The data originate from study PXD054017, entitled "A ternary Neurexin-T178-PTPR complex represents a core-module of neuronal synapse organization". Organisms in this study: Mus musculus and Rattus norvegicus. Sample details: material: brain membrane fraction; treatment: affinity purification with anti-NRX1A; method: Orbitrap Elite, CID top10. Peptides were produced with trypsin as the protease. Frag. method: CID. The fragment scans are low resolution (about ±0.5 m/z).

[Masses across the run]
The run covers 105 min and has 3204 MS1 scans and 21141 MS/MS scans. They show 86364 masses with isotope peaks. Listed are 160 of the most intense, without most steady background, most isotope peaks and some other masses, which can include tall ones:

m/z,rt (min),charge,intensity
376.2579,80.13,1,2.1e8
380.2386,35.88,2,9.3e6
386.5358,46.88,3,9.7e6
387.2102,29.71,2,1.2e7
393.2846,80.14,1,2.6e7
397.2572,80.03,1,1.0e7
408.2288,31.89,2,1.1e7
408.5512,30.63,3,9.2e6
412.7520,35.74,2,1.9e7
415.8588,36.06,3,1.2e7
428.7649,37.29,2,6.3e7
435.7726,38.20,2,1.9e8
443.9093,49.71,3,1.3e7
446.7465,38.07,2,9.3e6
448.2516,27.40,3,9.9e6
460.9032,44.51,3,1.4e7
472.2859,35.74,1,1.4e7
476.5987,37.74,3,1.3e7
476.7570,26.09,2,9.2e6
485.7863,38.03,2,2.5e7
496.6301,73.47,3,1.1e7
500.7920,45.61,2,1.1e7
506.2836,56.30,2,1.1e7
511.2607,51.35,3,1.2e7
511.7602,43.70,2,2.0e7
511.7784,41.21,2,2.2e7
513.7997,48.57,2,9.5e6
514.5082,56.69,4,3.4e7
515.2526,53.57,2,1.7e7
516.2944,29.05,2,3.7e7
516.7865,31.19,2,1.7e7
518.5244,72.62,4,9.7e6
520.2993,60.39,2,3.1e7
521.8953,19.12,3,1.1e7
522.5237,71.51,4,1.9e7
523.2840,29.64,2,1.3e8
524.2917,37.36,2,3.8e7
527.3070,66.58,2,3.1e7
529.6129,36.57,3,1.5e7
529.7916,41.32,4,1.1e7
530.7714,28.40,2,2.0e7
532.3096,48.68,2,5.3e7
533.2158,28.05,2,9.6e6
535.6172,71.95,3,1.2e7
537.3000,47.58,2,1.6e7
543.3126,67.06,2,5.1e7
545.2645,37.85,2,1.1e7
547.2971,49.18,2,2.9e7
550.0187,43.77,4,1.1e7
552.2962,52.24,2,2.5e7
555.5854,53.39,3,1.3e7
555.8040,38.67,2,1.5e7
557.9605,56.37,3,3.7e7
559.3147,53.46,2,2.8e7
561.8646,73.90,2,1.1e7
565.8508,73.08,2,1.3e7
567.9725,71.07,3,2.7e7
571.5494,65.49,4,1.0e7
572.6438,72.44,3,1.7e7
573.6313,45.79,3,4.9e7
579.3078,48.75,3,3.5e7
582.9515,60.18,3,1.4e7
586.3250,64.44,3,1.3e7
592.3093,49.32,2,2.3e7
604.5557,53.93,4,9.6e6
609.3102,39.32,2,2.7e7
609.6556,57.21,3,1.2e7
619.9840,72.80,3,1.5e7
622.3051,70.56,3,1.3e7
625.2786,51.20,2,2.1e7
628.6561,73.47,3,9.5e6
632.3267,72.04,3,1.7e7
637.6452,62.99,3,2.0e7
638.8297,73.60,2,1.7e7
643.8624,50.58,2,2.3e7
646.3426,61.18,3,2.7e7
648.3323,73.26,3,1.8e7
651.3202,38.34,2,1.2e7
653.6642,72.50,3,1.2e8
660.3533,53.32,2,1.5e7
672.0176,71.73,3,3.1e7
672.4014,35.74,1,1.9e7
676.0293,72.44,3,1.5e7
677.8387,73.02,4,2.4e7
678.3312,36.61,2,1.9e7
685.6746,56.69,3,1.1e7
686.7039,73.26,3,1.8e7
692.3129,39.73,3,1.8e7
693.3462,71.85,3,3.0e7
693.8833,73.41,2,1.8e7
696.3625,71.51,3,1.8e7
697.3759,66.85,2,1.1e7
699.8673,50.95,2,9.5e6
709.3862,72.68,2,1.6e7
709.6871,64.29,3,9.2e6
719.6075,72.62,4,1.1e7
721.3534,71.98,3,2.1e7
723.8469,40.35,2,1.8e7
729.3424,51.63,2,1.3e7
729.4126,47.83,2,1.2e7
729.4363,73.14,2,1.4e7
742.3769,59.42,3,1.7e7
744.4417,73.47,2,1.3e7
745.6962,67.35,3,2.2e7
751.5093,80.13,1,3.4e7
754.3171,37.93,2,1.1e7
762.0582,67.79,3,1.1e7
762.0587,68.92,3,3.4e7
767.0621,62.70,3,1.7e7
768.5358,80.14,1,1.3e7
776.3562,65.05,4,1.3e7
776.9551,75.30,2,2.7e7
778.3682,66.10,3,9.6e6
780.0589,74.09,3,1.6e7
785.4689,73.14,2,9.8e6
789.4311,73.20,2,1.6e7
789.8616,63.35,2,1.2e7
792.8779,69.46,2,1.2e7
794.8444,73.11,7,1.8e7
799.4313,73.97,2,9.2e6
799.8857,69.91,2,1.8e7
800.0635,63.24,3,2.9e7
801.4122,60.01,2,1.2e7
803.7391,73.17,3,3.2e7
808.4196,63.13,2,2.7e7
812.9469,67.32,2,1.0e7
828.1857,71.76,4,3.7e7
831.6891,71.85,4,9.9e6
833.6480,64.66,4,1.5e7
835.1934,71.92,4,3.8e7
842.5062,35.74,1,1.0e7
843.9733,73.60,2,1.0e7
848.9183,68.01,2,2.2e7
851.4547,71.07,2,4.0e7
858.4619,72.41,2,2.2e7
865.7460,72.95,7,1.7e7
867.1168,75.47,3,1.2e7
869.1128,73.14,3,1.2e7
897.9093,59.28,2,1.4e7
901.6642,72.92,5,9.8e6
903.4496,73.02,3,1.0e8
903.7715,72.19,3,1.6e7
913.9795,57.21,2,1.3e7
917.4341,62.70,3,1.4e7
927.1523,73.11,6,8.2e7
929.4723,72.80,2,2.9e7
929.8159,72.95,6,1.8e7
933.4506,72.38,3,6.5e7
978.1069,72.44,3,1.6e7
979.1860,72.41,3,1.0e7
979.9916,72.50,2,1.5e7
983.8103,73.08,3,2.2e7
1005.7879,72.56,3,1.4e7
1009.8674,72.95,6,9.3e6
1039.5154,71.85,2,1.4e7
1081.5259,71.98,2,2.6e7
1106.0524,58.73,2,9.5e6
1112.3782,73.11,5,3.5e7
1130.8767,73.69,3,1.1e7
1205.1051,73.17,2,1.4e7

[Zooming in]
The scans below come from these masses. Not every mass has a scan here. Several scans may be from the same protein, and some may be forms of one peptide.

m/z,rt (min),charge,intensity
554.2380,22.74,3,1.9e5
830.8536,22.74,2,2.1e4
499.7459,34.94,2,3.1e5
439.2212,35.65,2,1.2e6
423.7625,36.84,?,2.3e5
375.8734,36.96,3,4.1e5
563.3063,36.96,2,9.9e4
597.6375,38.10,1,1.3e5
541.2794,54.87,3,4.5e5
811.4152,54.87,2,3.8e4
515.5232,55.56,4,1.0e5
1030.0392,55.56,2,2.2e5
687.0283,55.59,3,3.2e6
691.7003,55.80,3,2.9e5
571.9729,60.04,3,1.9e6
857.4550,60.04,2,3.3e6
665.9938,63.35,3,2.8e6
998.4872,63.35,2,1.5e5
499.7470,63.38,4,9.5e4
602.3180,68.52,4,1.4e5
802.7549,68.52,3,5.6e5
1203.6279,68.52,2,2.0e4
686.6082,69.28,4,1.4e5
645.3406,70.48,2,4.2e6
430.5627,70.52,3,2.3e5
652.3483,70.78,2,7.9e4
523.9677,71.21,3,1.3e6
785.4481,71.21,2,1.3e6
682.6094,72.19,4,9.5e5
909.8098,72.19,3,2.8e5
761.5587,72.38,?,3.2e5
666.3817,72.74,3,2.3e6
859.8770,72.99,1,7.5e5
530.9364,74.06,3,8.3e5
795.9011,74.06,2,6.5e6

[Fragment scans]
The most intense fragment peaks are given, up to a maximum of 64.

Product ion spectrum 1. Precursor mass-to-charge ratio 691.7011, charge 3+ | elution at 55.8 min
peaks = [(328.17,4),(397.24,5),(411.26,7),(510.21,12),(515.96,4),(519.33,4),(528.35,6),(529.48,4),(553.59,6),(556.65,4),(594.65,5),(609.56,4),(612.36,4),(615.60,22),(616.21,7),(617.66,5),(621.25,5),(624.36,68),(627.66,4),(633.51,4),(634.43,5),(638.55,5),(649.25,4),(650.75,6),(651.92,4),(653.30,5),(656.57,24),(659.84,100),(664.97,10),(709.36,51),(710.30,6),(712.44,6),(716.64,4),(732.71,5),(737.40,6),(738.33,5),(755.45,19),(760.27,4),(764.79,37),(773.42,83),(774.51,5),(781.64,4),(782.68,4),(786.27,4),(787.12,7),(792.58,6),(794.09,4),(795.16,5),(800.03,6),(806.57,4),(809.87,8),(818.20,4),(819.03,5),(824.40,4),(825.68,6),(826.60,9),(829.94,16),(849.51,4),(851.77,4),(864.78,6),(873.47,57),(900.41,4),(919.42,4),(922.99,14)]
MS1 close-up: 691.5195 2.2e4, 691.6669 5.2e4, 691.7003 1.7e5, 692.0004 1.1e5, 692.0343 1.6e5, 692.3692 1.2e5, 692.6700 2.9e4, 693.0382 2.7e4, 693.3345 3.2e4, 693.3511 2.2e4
Interpretation: DIVSLQVAPLHPC[Propionamide]QQPTR 70%
Fragment ions: b5 = 528.35, y10-H2O²⁺ = 615.60, y10²⁺ = 624.36, b6 = 656.57, y11²⁺ = 659.84, y12²⁺ = 709.36, b7 = 755.45, y13²⁺ = 773.42, b8 = 826.60, y14²⁺ = 829.94, y15²⁺ = 873.47, y16²⁺ = 922.99

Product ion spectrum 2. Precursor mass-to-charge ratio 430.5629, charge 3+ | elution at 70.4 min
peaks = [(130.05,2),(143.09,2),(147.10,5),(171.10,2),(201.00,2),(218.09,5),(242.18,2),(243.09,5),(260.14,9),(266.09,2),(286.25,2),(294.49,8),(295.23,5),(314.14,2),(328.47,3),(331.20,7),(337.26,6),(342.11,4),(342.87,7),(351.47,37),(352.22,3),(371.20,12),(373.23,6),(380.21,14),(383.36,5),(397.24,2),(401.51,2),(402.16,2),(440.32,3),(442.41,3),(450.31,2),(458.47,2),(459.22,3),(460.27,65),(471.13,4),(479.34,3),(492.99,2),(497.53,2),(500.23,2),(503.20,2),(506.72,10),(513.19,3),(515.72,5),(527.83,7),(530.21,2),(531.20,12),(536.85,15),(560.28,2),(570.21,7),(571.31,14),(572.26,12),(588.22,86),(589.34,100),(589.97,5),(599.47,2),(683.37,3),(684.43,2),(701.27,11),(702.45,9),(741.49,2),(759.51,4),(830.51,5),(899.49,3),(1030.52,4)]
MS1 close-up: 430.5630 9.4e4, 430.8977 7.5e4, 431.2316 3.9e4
Interpretation: GC[Carbamidomethyl]LEAGLESLLK 99%
Fragment ions: y1-NH3 = 130.05, y1 = 147.10, b2 = 218.09, y2-H2O = 242.18, y2 = 260.14, b6²⁺ = 294.49, b3 = 331.20, b7-H2O²⁺ = 342.11, b7²⁺ or y6²⁺ = 351.47, y7-H2O²⁺ = 371.20, y3 = 373.23, y7²⁺ = 380.21, b9-H2O²⁺ = 450.31, b9²⁺ = 459.22, y4 = 460.27, a5 = 503.20, b10-H2O²⁺ = 506.72, b5-H2O = 513.19, b10²⁺ = 515.72, y10-H2O²⁺ = 527.83, b5 = 531.20, y10²⁺ = 536.85, b6-H2O = 570.21, y5-H2O = 571.31, b6 = 588.22, y5 = 589.34, b7-H2O = 683.37, b7 = 701.27, y7 = 759.51, y8 = 830.51, b10 = 1030.52

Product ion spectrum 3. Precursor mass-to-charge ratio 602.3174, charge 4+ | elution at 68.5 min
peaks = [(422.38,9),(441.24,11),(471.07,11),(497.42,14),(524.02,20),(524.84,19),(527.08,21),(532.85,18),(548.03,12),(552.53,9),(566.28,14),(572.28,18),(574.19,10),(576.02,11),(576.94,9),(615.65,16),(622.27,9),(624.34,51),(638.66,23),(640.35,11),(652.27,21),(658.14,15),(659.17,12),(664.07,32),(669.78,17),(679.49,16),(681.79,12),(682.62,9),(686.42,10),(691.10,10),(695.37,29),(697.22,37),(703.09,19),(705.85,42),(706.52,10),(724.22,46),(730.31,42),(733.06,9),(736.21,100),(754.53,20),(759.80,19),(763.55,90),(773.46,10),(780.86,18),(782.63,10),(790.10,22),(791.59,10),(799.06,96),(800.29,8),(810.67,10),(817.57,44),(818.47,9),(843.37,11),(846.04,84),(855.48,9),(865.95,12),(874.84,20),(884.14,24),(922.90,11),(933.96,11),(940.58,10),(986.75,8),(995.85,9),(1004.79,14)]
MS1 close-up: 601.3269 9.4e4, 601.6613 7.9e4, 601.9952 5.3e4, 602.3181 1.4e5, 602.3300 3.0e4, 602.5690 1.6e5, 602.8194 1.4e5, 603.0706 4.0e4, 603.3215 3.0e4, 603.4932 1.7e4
Interpretation: SIVVQIGIADYFKEPSSPEAQK 99%
Fragment ions: b5 = 527.08, y5 = 572.28, b6-H2O = 622.27, y11²⁺ = 624.34, b6 = 640.35, b7 = 697.22, y12²⁺ = 705.85, y20³⁺ = 736.21, y13²⁺ = 763.55, y14²⁺ = 799.06, y8 = 843.37, y15²⁺ = 855.48, y17²⁺ = 940.58

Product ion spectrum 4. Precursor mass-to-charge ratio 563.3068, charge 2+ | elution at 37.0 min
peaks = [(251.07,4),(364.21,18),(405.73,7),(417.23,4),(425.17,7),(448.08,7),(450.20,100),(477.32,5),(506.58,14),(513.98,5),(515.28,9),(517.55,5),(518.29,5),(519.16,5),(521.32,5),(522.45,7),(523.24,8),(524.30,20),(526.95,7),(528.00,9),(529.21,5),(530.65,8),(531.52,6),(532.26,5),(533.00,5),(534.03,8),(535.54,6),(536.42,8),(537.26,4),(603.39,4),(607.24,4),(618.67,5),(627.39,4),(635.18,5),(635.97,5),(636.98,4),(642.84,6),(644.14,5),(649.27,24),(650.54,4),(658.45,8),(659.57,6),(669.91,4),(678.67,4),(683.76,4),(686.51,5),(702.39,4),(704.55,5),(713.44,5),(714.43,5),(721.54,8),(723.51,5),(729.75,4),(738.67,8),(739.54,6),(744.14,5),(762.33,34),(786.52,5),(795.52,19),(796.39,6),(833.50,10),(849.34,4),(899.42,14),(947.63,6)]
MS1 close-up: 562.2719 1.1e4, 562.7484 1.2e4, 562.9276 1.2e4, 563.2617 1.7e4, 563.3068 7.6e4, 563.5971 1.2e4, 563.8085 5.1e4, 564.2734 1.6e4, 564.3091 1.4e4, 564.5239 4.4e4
Interpretation: ILHIKVEGGC[Carbamidomethyl] 99%
Fragment ions: b3 = 364.21, y8²⁺ = 450.20, b4 = 477.32, y6 = 649.27, b6-H2O = 686.51, b6 = 704.55, y7 = 762.33, b7 = 833.50, y8 = 899.42, b9 = 947.63

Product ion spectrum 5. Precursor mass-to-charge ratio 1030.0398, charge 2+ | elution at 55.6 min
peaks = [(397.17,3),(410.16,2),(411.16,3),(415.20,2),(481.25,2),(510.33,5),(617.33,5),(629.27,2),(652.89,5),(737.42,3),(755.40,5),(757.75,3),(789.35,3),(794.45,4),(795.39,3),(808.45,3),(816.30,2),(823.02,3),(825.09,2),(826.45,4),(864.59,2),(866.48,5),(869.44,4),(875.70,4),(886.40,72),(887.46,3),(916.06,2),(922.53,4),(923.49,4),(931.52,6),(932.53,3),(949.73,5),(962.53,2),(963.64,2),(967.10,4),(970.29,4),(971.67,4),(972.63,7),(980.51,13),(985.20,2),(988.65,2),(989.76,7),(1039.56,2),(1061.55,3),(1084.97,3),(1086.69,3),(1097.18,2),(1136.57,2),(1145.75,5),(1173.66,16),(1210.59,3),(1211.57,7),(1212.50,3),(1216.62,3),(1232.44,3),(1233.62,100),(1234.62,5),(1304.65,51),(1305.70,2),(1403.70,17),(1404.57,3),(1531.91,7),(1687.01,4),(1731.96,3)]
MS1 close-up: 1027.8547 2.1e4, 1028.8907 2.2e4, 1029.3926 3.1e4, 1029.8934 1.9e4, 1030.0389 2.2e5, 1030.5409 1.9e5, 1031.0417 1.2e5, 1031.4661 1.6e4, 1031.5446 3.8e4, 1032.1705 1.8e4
Interpretation: DIVSLQVAPLHPC[Carbamidomethyl]QQPTR 99%
Fragment ions: b4-H2O = 397.17, b4 = 415.20, b5-H2O = 510.33, y10²⁺ = 617.33, y5 = 629.27, y11²⁺ = 652.89, b7-H2O = 737.42, b7 = 755.40, y6 = 789.35, b8-H2O = 808.45, y14²⁺ = 823.02, b8 = 826.45, y15²⁺ = 866.48, y7-NH3 = 869.44, y7 = 886.40, y7 M+1 = 887.46, y16²⁺ = 916.06, b9 = 923.49, y17²⁺ = 972.63, y9 = 1136.57, a11 = 1145.75, b11 = 1173.66, y10-NH3 = 1216.62, y10 = 1233.62, y10 M+1 = 1234.62, y11 = 1304.65, y11 M+1 = 1305.70, y12 = 1403.70, y12 M+1 = 1404.57, y13 = 1531.91, y15 = 1731.96

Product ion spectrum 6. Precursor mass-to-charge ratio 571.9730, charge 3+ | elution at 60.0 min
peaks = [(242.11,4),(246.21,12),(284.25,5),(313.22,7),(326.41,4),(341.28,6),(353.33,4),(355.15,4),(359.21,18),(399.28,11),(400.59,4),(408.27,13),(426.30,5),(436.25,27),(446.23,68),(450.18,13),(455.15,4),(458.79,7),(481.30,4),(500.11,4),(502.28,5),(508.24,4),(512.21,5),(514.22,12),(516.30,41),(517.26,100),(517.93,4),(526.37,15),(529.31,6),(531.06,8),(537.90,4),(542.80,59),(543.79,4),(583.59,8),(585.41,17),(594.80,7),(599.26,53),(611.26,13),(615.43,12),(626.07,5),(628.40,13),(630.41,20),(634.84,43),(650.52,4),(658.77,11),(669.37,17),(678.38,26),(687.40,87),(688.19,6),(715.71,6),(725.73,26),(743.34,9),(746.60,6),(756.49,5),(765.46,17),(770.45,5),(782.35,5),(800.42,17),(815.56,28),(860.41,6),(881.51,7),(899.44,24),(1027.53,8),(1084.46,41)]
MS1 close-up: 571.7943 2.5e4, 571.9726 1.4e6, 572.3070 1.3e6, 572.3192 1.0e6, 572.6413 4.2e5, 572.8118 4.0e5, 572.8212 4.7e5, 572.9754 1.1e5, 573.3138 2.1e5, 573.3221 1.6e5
Interpretation: ALGVGGAGC[Carbamidomethyl]GVQGLASLAR 99%
Fragment ions: b3 = 242.11, y2 = 246.21, a4 = 313.22, y3 = 359.21, y8²⁺ = 408.27, y4 = 446.23, b11²⁺ = 450.18, b6 = 455.15, b7-H2O = 508.24, b12²⁺ = 514.22, y5 = 517.26, b7 = 526.37, b13²⁺ = 542.80, y12²⁺ = 594.80, b14²⁺ = 599.26, y6 = 630.41, b15²⁺ = 634.84, y14²⁺ = 658.77, y7-H2O or b16-H2O²⁺ = 669.37, b16²⁺ or y15-H2O²⁺ = 678.38, y7 = 687.40, b9 = 743.34, y17²⁺ = 765.46, b18²⁺ = 770.45, b10-H2O = 782.35, b10 = 800.42, y8 = 815.56, b11-H2O = 881.51, b11 = 899.44, b12 = 1027.53, b13 = 1084.46

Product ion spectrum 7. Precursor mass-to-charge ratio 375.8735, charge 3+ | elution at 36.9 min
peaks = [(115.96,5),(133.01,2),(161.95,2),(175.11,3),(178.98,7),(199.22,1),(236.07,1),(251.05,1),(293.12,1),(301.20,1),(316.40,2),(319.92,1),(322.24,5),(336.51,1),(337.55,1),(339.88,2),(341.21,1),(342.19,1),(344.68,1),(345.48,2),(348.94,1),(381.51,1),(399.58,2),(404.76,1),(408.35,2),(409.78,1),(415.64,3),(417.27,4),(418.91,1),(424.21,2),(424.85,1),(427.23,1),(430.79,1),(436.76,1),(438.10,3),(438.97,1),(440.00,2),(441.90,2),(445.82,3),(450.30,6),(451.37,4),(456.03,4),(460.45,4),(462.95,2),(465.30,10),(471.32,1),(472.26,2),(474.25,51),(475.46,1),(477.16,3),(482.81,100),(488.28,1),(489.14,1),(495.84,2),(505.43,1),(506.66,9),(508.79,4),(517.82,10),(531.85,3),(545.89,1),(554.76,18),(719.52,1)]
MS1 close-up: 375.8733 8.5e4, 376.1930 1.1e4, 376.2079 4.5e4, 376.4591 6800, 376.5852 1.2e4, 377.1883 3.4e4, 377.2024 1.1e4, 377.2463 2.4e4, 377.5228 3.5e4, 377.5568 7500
Interpretation: ILHIKVEGGC[Carbamidomethyl] 99%
Fragment ions: y1 = 178.98, b7²⁺ = 417.27, b8²⁺ = 445.82, y8²⁺ = 450.30, b9-H2O²⁺ = 465.30, b9²⁺ = 474.25, b4 = 477.16, y9²⁺ = 506.66

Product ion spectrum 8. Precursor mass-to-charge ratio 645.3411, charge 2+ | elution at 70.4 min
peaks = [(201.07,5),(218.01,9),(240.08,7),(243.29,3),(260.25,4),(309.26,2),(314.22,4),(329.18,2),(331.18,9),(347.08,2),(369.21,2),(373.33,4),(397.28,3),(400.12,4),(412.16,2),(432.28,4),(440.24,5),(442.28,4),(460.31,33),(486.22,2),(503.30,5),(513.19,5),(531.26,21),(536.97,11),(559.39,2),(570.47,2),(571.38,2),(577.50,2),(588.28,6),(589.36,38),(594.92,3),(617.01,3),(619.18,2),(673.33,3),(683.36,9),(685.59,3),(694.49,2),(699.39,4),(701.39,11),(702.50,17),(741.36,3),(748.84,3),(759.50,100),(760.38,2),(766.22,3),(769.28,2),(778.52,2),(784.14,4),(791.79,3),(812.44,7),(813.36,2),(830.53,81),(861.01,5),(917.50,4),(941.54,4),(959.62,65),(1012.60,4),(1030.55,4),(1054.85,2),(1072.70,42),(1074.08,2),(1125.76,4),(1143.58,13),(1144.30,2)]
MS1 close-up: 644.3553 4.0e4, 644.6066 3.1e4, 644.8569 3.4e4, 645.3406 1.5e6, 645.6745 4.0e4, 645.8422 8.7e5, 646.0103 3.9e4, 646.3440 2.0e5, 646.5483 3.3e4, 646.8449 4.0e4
The same neutral mass as scan 2, at another charge and at about the same time. Shared peaks include that scan's b10, y2, y3, y4, y5, y7, y8 and y10²⁺.
Interpretation: GC[Carbamidomethyl]LEAGLESLLK 99%
Fragment ions: b2-NH3 = 201.07, b2 = 218.01, y2-NH3 = 243.29, y2 = 260.25, b3 = 331.18, y3 = 373.33, a4 = 432.28, y4 = 460.31, a5 = 503.30, b5-H2O = 513.19, b5 = 531.26, y10²⁺ = 536.97, y5-H2O = 571.38, b6 = 588.28, y5 = 589.36, y11²⁺ = 617.01, a7 = 673.33, b7-H2O = 683.36, b7 = 701.39, y6 = 702.50, y7 = 759.50, y7 M+1 = 760.38, y8 = 830.53, b9 = 917.50, y9-H2O = 941.54, y9 = 959.62, b10-H2O = 1012.60, b10 = 1030.55, y10 = 1072.70, b11 = 1143.58

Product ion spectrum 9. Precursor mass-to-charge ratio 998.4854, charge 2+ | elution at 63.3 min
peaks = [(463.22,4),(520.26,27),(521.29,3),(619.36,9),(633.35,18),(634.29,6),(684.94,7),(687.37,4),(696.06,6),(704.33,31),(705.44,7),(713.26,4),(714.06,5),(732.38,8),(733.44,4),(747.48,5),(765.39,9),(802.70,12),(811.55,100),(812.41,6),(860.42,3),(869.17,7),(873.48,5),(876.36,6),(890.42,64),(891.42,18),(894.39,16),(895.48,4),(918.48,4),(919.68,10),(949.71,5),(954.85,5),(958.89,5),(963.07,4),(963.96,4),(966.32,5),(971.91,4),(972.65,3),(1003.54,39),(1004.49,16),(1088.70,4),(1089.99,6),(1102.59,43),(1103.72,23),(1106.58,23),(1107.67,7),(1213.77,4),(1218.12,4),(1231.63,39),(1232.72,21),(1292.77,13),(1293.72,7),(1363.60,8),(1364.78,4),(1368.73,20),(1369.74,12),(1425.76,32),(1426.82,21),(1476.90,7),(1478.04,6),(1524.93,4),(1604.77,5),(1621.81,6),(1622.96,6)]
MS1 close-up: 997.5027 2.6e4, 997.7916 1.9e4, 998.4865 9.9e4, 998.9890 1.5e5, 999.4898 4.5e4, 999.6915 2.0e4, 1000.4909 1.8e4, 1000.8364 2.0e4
Interpretation: SATDPVGHEVIWALGAGC[Carbamidomethyl]R 99%
Fragment ions: y4 = 463.22, y5 = 520.26, y5 M+1 = 521.29, y6 = 633.35, y6 M+1 = 634.29, y12²⁺ = 684.94, y7-NH3 = 687.37, y7 = 704.33, y7 M+1 = 705.44, b8-H2O = 747.48, b8 = 765.39, y15²⁺ = 811.55, y16²⁺ = 869.17, y8-NH3 = 873.48, b9-H2O = 876.36, y8 = 890.42, y8 M+1 = 891.42, b9 = 894.39, b9 M+1 = 895.48, y17²⁺ = 919.68, y9 = 1003.54, y9 M+1 = 1004.49, b11-H2O = 1088.70, y10 = 1102.59, y10 M+1 = 1103.72, b11 = 1106.58, b11 M+1 = 1107.67, y11-H2O = 1213.77, y11 = 1231.63, y11 M+1 = 1232.72, b12 = 1292.77, b12 M+1 = 1293.72, b13 = 1363.60, b13 M+1 = 1364.78, y12 = 1368.73, y12 M+1 = 1369.74, y13 = 1425.76, y13 M+1 = 1426.82, b14 = 1476.90, b14 M+1 = 1478.04, y14 = 1524.93, y15 = 1621.81, y15 M+1 = 1622.96

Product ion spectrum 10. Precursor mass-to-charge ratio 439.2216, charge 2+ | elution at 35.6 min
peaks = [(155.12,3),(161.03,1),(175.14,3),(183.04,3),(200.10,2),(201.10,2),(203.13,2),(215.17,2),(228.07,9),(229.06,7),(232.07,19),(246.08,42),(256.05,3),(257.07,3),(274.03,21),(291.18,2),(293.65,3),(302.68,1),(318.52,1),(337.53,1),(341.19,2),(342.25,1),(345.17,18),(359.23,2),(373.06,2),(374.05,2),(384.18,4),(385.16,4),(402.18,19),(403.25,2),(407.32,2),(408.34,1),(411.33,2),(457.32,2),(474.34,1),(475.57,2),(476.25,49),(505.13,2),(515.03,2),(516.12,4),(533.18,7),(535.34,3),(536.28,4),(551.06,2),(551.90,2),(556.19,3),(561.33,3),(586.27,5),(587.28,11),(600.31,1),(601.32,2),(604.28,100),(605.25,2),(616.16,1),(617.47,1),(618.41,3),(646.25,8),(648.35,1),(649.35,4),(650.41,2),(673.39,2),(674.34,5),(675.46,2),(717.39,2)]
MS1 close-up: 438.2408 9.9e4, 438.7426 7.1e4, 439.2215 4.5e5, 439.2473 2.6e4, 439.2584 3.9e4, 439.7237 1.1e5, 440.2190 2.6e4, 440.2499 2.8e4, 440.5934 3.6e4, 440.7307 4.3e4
Interpretation: C[Carbamidomethyl]LQMIGR 99%
Fragment ions: y1 = 175.14, y2 = 232.07, a2 = 246.08, b2-H2O = 256.05, b2 = 274.03, y3 = 345.17, b3-H2O = 384.18, b3-NH3 = 385.16, b3 = 402.18, b3 M+1 = 403.25, y4 = 476.25, a4 = 505.13, b4-NH3 = 516.12, b4 = 533.18, y5-H2O = 586.27, y5-NH3 = 587.28, y5 = 604.28, y5 M+1 = 605.25, b5 = 646.25, y6 = 717.39

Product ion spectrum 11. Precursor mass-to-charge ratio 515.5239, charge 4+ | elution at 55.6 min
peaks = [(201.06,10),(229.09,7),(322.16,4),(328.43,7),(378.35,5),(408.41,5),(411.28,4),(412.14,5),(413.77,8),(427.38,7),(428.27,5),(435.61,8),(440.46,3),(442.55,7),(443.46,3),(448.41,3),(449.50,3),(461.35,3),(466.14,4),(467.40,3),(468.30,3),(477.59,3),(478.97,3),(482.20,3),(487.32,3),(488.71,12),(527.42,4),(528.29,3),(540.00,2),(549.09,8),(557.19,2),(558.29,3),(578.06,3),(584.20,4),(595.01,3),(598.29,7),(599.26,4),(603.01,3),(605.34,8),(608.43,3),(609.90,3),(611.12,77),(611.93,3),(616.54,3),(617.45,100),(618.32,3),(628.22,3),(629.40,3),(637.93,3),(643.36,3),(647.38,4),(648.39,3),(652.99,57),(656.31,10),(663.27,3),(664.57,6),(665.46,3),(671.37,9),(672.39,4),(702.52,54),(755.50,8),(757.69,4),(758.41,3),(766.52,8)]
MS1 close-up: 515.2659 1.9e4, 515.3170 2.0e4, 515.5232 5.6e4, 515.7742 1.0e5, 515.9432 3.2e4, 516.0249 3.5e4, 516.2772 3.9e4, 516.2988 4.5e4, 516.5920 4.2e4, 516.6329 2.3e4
The same neutral mass as scan 5, in a different charge state and at about the same time. The peaks in common include scan 5's b7, y5, y10²⁺ and y11²⁺.
Interpretation: DIVSLQVAPLHPC[Carbamidomethyl]QQPTR 99%
Fragment ions: a2 = 201.06, b2 = 229.09, y11³⁺ = 435.61, y16³⁺ = 611.12, y10²⁺ = 617.45, y5 = 629.40, y11²⁺ = 652.99, b6 = 656.31, y12²⁺ = 702.52, b7 = 755.50, y13²⁺ = 766.52

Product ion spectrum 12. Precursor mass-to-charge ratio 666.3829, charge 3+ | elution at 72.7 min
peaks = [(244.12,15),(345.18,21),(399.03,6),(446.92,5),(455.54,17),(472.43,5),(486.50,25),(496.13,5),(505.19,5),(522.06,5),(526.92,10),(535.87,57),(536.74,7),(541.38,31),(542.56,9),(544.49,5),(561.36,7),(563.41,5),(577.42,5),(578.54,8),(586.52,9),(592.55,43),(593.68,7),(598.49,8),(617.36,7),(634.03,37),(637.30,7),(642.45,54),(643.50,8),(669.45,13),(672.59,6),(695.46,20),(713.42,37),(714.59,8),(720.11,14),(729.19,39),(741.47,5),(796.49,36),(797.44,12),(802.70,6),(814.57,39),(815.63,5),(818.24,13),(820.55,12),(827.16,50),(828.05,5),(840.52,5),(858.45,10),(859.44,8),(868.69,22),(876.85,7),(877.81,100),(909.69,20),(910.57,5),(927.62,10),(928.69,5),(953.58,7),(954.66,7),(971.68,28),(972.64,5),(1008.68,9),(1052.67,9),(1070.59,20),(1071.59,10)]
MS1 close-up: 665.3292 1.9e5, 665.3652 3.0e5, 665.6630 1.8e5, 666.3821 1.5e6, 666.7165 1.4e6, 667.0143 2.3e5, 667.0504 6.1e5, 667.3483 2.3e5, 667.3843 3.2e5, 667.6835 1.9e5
Interpretation: EGLKGLEMLVLTATPVTPK 99%
Fragment ions: y2 = 244.12, y3 = 345.18, y9-H2O²⁺ = 455.54, b9²⁺ = 486.50, b10-H2O²⁺ = 526.92, b10²⁺ = 535.87, y5 = 541.38, y5 M+1 = 542.56, b11²⁺ = 592.55, b6 = 598.49, b12-H2O²⁺ = 634.03, y6 = 642.45, y6 M+1 = 643.50, b13-H2O²⁺ = 669.45, y7-H2O = 695.46, y7 = 713.42, y7 M+1 = 714.59, b14-H2O²⁺ = 720.11, b14²⁺ = 729.19, y8 = 814.57, y8 M+1 = 815.63, b16-H2O²⁺ = 818.24, b16²⁺ = 827.16, b8 = 858.45, b17-H2O²⁺ = 868.69, b17²⁺ = 877.81, y9 = 927.62, y9 M+1 = 928.69, b9-H2O = 953.58, b9 = 971.68, b9 M+1 = 972.64, b10-H2O = 1052.67, b10 = 1070.59, b10 M+1 = 1071.59

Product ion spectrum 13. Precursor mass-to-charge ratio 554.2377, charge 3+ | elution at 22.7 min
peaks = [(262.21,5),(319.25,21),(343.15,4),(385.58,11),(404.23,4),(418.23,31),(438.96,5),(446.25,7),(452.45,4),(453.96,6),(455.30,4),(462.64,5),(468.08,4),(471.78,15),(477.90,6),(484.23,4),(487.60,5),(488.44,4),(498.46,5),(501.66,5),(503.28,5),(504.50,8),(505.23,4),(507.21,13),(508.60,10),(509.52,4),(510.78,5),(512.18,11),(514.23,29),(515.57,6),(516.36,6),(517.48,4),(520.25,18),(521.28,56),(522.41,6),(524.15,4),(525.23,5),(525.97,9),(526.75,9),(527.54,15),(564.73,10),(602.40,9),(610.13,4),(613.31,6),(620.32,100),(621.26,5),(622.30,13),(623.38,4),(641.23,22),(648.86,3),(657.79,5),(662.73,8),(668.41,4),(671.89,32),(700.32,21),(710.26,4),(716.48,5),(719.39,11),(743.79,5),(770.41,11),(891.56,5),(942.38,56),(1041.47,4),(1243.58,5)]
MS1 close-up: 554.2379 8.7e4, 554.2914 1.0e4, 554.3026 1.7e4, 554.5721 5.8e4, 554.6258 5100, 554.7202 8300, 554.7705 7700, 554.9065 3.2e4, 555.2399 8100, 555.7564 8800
Interpretation: HSTEGEEGDVSDVGSR 99%
Fragment ions: y2 = 262.21, y3 = 319.25, b7²⁺ = 385.58, y4 = 418.23, y9²⁺ = 446.25, b4 = 455.30, b9²⁺ = 471.78, a5 = 484.23, y10²⁺ = 510.78, b5 = 512.18, b10²⁺ = 521.28, b11²⁺ = 564.73, y6-H2O = 602.40, y6 = 620.32, y6 M+1 = 621.26, b12²⁺ = 622.30, b6 = 641.23, y13²⁺ = 668.41, b13²⁺ = 671.89, b14²⁺ = 700.32, y7 = 719.39, b15²⁺ = 743.79, b7 = 770.41, y9 = 891.56, b9 = 942.38, b10 = 1041.47, b12 = 1243.58

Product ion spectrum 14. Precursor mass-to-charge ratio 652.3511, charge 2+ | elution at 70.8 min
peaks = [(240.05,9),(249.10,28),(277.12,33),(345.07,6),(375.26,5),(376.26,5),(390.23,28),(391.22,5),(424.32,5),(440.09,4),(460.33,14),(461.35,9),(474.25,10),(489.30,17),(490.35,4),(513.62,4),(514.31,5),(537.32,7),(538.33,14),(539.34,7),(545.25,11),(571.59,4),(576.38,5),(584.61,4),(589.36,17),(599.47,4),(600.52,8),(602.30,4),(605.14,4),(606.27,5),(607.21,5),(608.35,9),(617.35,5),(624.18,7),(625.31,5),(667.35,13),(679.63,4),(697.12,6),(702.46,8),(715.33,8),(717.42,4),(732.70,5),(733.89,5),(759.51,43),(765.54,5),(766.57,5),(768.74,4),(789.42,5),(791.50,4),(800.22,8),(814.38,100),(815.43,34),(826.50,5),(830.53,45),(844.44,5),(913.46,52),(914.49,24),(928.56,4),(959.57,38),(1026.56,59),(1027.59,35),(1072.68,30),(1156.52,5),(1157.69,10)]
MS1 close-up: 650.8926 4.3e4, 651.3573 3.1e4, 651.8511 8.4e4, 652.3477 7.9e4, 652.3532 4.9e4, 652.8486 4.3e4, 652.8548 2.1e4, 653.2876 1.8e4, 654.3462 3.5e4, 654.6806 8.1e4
Compared with scan 8, the neutral mass is about 14.02 Da heavier. The peaks in common include scan 8's y4, y5, y6, y7, y8, y9 and y10. Shifted by that mass: scan 8's b3 to 345.07, b5 to 545.25, b6 to 602.30, b7 to 715.33, b11 to 1157.69.
Interpretation: GC[Propionamide]LEAGLESLLK 90%
Fragment ions: b3 = 345.07, y4 = 460.33, b4 = 474.25, b5 = 545.25, y5 = 589.36, b6 = 602.30, y6 = 702.46, b7 = 715.33, y7 = 759.51, b8-H2O = 826.50, y8 = 830.53, b8 = 844.44, b9-H2O = 913.46, b9-H2O M+1 = 914.49, y9 = 959.57, b10-H2O = 1026.56, b10-H2O M+1 = 1027.59, y10 = 1072.68, b11 = 1157.69

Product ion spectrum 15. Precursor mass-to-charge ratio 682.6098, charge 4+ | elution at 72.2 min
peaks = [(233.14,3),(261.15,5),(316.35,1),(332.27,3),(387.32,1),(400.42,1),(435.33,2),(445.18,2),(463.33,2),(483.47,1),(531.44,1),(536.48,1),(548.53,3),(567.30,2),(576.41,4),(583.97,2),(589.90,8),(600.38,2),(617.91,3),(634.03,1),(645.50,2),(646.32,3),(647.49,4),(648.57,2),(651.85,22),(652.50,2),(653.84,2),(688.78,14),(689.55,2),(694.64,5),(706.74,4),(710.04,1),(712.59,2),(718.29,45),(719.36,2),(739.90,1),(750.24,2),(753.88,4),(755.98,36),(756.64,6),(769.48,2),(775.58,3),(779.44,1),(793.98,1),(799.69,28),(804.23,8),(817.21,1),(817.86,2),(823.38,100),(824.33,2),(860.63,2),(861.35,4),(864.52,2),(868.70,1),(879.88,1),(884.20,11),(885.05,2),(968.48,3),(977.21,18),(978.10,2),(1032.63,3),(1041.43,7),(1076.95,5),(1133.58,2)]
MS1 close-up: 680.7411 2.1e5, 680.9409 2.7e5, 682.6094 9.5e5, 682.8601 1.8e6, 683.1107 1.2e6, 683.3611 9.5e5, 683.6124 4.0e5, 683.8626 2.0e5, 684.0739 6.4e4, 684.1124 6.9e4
Interpretation: FLAMLAQWC[Carbamidomethyl]TQAHSLTLQNLKPR 99%
Fragment ions: a2 = 233.14, b2 = 261.15, b3 = 332.27, b5 = 576.41, y15³⁺ = 589.90, b6 = 647.49, y16³⁺ = 651.85, y18³⁺ = 718.29, y19³⁺ = 755.98, b7 = 775.58, y20³⁺ = 799.69, y14²⁺ = 804.23, b14²⁺ or y21³⁺ = 823.38, y15²⁺ = 884.20, y16²⁺ = 977.21, y17²⁺ = 1041.43, y18²⁺ = 1076.95

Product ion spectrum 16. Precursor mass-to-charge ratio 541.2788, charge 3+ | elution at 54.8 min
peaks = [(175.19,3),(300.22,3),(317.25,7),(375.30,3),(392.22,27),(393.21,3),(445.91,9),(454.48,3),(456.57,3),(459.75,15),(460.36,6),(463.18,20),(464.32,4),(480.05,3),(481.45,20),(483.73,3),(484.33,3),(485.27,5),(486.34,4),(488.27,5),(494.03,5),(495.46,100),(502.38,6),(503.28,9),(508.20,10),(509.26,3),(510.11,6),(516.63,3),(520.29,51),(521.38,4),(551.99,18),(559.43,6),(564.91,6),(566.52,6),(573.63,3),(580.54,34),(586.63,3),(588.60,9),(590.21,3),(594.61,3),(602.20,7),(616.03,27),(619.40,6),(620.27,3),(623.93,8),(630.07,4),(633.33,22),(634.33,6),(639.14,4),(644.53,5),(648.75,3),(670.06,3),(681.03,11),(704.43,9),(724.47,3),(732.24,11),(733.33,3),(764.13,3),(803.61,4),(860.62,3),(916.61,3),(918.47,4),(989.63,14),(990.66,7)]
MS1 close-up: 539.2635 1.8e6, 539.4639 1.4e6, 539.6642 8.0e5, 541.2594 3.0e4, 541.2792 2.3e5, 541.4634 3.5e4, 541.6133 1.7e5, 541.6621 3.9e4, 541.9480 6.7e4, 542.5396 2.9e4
Relative to scan 9, this peptide measures about 374.14 Da lighter. The peaks in common include that scan's y4, y6 and y7. Moved by the same mass: that scan's b12 to 918.47 (b8 here), b13 to 989.63 (b9 here).
Interpretation: PVGHEVIWALGAGC[Carbamidomethyl]R 99%
Fragment ions: y1 = 175.19, y3 = 392.22, y3 M+1 = 393.21, y8²⁺ = 445.91, b8²⁺ = 459.75, y4 = 463.18, y4 M+1 = 464.32, b9²⁺ = 495.46, y5 or b5 = 520.29, y10²⁺ or b10²⁺ = 551.99, b11²⁺ = 580.54, b12²⁺ = 616.03, b6 = 619.40, b6 M+1 = 620.27, y6 = 633.33, y6 M+1 = 634.33, b13²⁺ = 644.53, y7 = 704.43, b14²⁺ = 724.47, b8 = 918.47, b9 = 989.63, b9 M+1 = 990.66

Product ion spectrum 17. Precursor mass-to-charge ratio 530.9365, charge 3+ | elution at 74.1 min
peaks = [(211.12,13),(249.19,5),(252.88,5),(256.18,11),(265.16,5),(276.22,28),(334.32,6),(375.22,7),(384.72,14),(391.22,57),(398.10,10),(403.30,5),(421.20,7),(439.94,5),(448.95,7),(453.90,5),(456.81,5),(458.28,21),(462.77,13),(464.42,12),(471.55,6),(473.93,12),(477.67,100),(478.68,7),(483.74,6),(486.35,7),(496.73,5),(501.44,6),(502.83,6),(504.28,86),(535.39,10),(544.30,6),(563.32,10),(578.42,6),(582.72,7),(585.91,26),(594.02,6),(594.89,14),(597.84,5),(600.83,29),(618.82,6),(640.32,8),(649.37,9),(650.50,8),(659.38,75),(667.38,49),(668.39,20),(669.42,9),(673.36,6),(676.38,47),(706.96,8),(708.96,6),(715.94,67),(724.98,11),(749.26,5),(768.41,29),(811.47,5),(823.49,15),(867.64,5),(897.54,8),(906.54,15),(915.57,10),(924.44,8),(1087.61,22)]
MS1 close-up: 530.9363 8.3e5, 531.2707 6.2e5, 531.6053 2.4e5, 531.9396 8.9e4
Interpretation: AALFC[Carbamidomethyl]IFTYLDTR 99%
Fragment ions: b3 = 256.18, y2 = 276.22, y5²⁺ = 334.32, a4 = 375.22, y6²⁺ = 384.72, y3 = 391.22, b4 = 403.30, b8-H2O²⁺ = 453.90, y7²⁺ = 458.28, b8²⁺ = 462.77, y4-H2O = 486.35, y4 = 504.28, b9-H2O²⁺ or a5 = 535.39, b9²⁺ = 544.30, b5 = 563.32, y9-H2O²⁺ = 585.91, y9²⁺ = 594.89, b10²⁺ = 600.83, y5-H2O or b11-H2O²⁺ = 649.37, y10-H2O²⁺ = 659.38, y5 = 667.38, b6 = 676.38, b12²⁺ = 708.96, y11-H2O²⁺ = 715.94, y11²⁺ = 724.98, y6 = 768.41, b7 = 823.49, y7 = 915.57, b8 = 924.44, b9 = 1087.61

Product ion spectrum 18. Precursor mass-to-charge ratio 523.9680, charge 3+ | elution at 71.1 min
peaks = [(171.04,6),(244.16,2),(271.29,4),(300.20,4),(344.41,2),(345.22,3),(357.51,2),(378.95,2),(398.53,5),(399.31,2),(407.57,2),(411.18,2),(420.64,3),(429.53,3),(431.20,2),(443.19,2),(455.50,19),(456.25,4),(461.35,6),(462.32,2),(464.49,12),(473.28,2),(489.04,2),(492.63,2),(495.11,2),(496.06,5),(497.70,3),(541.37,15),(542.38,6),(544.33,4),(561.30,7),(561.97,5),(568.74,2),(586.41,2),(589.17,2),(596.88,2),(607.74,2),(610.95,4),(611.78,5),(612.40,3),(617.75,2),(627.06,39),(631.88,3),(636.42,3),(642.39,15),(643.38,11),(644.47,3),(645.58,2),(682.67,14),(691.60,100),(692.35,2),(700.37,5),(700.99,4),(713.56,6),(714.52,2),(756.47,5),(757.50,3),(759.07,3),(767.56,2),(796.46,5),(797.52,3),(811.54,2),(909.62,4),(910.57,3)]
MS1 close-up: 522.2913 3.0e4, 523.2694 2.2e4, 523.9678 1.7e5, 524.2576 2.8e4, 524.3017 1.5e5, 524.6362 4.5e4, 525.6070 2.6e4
Relative to scan 12, the neutral mass is about 427.24 Da lighter. Recurring here: scan 12's y2, y3, y5, y6 and y7. Moved by the same mass: that scan's b8 to 431.20 (b4 here), b9 to 544.33 (b5 here).
Interpretation: GLEMLVLTATPVTPK 99%
Fragment ions: y2 = 244.16, b3 = 300.20, y3 = 345.22, b4 = 431.20, y9-H2O²⁺ = 455.50, y9²⁺ = 464.49, y5 = 541.37, y5 M+1 = 542.38, b5 = 544.33, y12-H2O²⁺ = 627.06, y6 = 642.39, y13-H2O²⁺ = 691.60, y7 = 713.56, y7 M+1 = 714.52, b7 = 756.47, b7 M+1 = 757.50

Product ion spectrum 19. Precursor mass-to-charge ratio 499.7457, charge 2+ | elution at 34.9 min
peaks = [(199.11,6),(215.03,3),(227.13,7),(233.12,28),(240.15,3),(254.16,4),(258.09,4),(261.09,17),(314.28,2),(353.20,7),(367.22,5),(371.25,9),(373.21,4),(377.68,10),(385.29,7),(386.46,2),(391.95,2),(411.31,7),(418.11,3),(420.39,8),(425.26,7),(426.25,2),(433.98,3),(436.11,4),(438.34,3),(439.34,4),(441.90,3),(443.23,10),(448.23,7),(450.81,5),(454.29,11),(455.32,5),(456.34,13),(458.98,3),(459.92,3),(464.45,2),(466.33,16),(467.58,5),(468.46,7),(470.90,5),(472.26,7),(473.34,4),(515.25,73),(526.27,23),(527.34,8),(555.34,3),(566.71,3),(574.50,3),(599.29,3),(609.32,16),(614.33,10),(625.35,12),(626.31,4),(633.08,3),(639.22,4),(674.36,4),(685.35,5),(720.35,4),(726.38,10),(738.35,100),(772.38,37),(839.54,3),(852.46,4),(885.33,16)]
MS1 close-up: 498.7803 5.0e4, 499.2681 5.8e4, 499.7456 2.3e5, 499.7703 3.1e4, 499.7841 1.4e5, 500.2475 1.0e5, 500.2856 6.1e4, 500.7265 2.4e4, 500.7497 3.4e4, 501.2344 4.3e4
Interpretation: LFEDM[Oxidation]VTK 98%
Fragment ions: a2 = 233.12, b2 = 261.09, y7²⁺ = 443.23, y5 = 609.32, y6-H2O = 720.35, y6 = 738.35, b7 = 852.46, y7 = 885.33

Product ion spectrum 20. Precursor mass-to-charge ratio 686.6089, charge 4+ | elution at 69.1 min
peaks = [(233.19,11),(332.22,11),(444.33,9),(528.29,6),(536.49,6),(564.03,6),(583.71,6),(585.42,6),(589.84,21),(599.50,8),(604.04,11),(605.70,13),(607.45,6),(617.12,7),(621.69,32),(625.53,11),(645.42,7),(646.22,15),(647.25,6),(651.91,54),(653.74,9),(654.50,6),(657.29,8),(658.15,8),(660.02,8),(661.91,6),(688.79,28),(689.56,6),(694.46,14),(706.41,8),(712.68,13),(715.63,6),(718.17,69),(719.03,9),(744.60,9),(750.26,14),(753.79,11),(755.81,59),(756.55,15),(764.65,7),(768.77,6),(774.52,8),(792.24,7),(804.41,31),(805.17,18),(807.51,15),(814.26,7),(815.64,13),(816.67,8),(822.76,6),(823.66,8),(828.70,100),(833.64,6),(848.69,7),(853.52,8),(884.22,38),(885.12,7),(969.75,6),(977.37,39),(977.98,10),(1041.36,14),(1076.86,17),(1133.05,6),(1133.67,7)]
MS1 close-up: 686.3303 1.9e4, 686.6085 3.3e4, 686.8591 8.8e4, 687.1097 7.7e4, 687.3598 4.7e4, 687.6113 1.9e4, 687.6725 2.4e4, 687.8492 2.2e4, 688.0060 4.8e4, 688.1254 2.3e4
Against scan 15, the neutral mass is about 16.00 Da heavier. Shared peaks include scan 15's b3, y14²⁺, y15²⁺, y15³⁺, y16³⁺, y17²⁺, y18²⁺ and y18³⁺.
Interpretation: FLAM[Oxidation]LAQWC[Carbamidomethyl]TQAHSLTLQNLKPR 99%
Fragment ions: a2 = 233.19, b3 = 332.22, y10²⁺ = 585.42, y15³⁺ = 589.84, y16³⁺ = 651.91, y11²⁺ = 653.74, y17³⁺ = 694.46, y18³⁺ = 718.17, y13-H2O²⁺ = 744.60, y13²⁺ = 753.79, y19³⁺ or y6 = 755.81, y14²⁺ = 804.41, y21³⁺ = 828.70, y15²⁺ = 884.22, y8 = 969.75, y16²⁺ or b8 = 977.37, y17²⁺ = 1041.36, y18²⁺ = 1076.86, y19²⁺ = 1133.05

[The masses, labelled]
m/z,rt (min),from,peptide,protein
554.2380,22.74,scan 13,HSTEGEEGDVSDVGSR,Fbxo41
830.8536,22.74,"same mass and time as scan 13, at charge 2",HSTEGEEGDVSDVGSR,Fbxo41
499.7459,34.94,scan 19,LFEDM[Oxidation]VTK,Fbxo41
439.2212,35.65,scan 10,C[Carbamidomethyl]LQMIGR,Fbxo41
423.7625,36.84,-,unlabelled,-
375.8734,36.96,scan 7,ILHIKVEGGC[Carbamidomethyl],Fbxo41
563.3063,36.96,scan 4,ILHIKVEGGC[Carbamidomethyl],Fbxo41
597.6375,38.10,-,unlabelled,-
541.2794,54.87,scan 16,PVGHEVIWALGAGC[Carbamidomethyl]R,Fbxo41
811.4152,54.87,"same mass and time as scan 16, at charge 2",PVGHEVIWALGAGC[Carbamidomethyl]R,Fbxo41
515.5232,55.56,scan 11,DIVSLQVAPLHPC[Carbamidomethyl]QQPTR,Fbxo41
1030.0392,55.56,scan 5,DIVSLQVAPLHPC[Carbamidomethyl]QQPTR,Fbxo41
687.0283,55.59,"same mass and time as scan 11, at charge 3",DIVSLQVAPLHPC[Carbamidomethyl]QQPTR,Fbxo41
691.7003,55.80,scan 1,DIVSLQVAPLHPC[Propionamide]QQPTR (uncertain),"Fbxo41, if the peptide is right"
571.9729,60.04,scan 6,ALGVGGAGC[Carbamidomethyl]GVQGLASLAR,Fbxo41
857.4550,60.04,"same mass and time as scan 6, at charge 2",ALGVGGAGC[Carbamidomethyl]GVQGLASLAR,Fbxo41
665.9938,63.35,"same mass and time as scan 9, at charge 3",SATDPVGHEVIWALGAGC[Carbamidomethyl]R,Fbxo41
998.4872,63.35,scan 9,SATDPVGHEVIWALGAGC[Carbamidomethyl]R,Fbxo41
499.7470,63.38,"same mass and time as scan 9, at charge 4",SATDPVGHEVIWALGAGC[Carbamidomethyl]R,Fbxo41
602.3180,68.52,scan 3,SIVVQIGIADYFKEPSSPEAQK,Fbxo41
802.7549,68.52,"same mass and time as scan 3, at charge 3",SIVVQIGIADYFKEPSSPEAQK,Fbxo41
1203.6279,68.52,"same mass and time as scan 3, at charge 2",SIVVQIGIADYFKEPSSPEAQK,Fbxo41
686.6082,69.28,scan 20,FLAM[Oxidation]LAQWC[Carbamidomethyl]TQAHSLTLQNLKPR,Fbxo41
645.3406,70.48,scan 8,GC[Carbamidomethyl]LEAGLESLLK,Fbxo41
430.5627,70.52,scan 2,GC[Carbamidomethyl]LEAGLESLLK,Fbxo41
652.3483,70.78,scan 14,GC[Propionamide]LEAGLESLLK,Fbxo41
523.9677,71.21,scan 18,GLEMLVLTATPVTPK,Fbxo41
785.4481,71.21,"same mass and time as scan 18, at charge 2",GLEMLVLTATPVTPK,Fbxo41
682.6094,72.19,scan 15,FLAMLAQWC[Carbamidomethyl]TQAHSLTLQNLKPR,Fbxo41
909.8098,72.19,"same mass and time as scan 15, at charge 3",FLAMLAQWC[Carbamidomethyl]TQAHSLTLQNLKPR,Fbxo41
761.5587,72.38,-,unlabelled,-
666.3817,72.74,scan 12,EGLKGLEMLVLTATPVTPK,Fbxo41
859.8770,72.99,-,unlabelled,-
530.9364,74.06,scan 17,AALFC[Carbamidomethyl]IFTYLDTR,Fbxo41
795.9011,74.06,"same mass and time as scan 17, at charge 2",AALFC[Carbamidomethyl]IFTYLDTR,Fbxo41

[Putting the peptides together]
- Scans 2, 3, 4, 5, 6, 7, 8, 9, 10, 11, 12, 13, 14, 15, 16, 17, 18, 19 and 20: 14 peptides of F-box only protein 41 (Fbxo41, Q6NS60). These scans cover residues 475-490, 553-565, 601-623, 640-651, 691-727, 732-738, 745-763, 790-808, 822-851 and 864-873 of its 873 residues. Scan 1 may belong here too.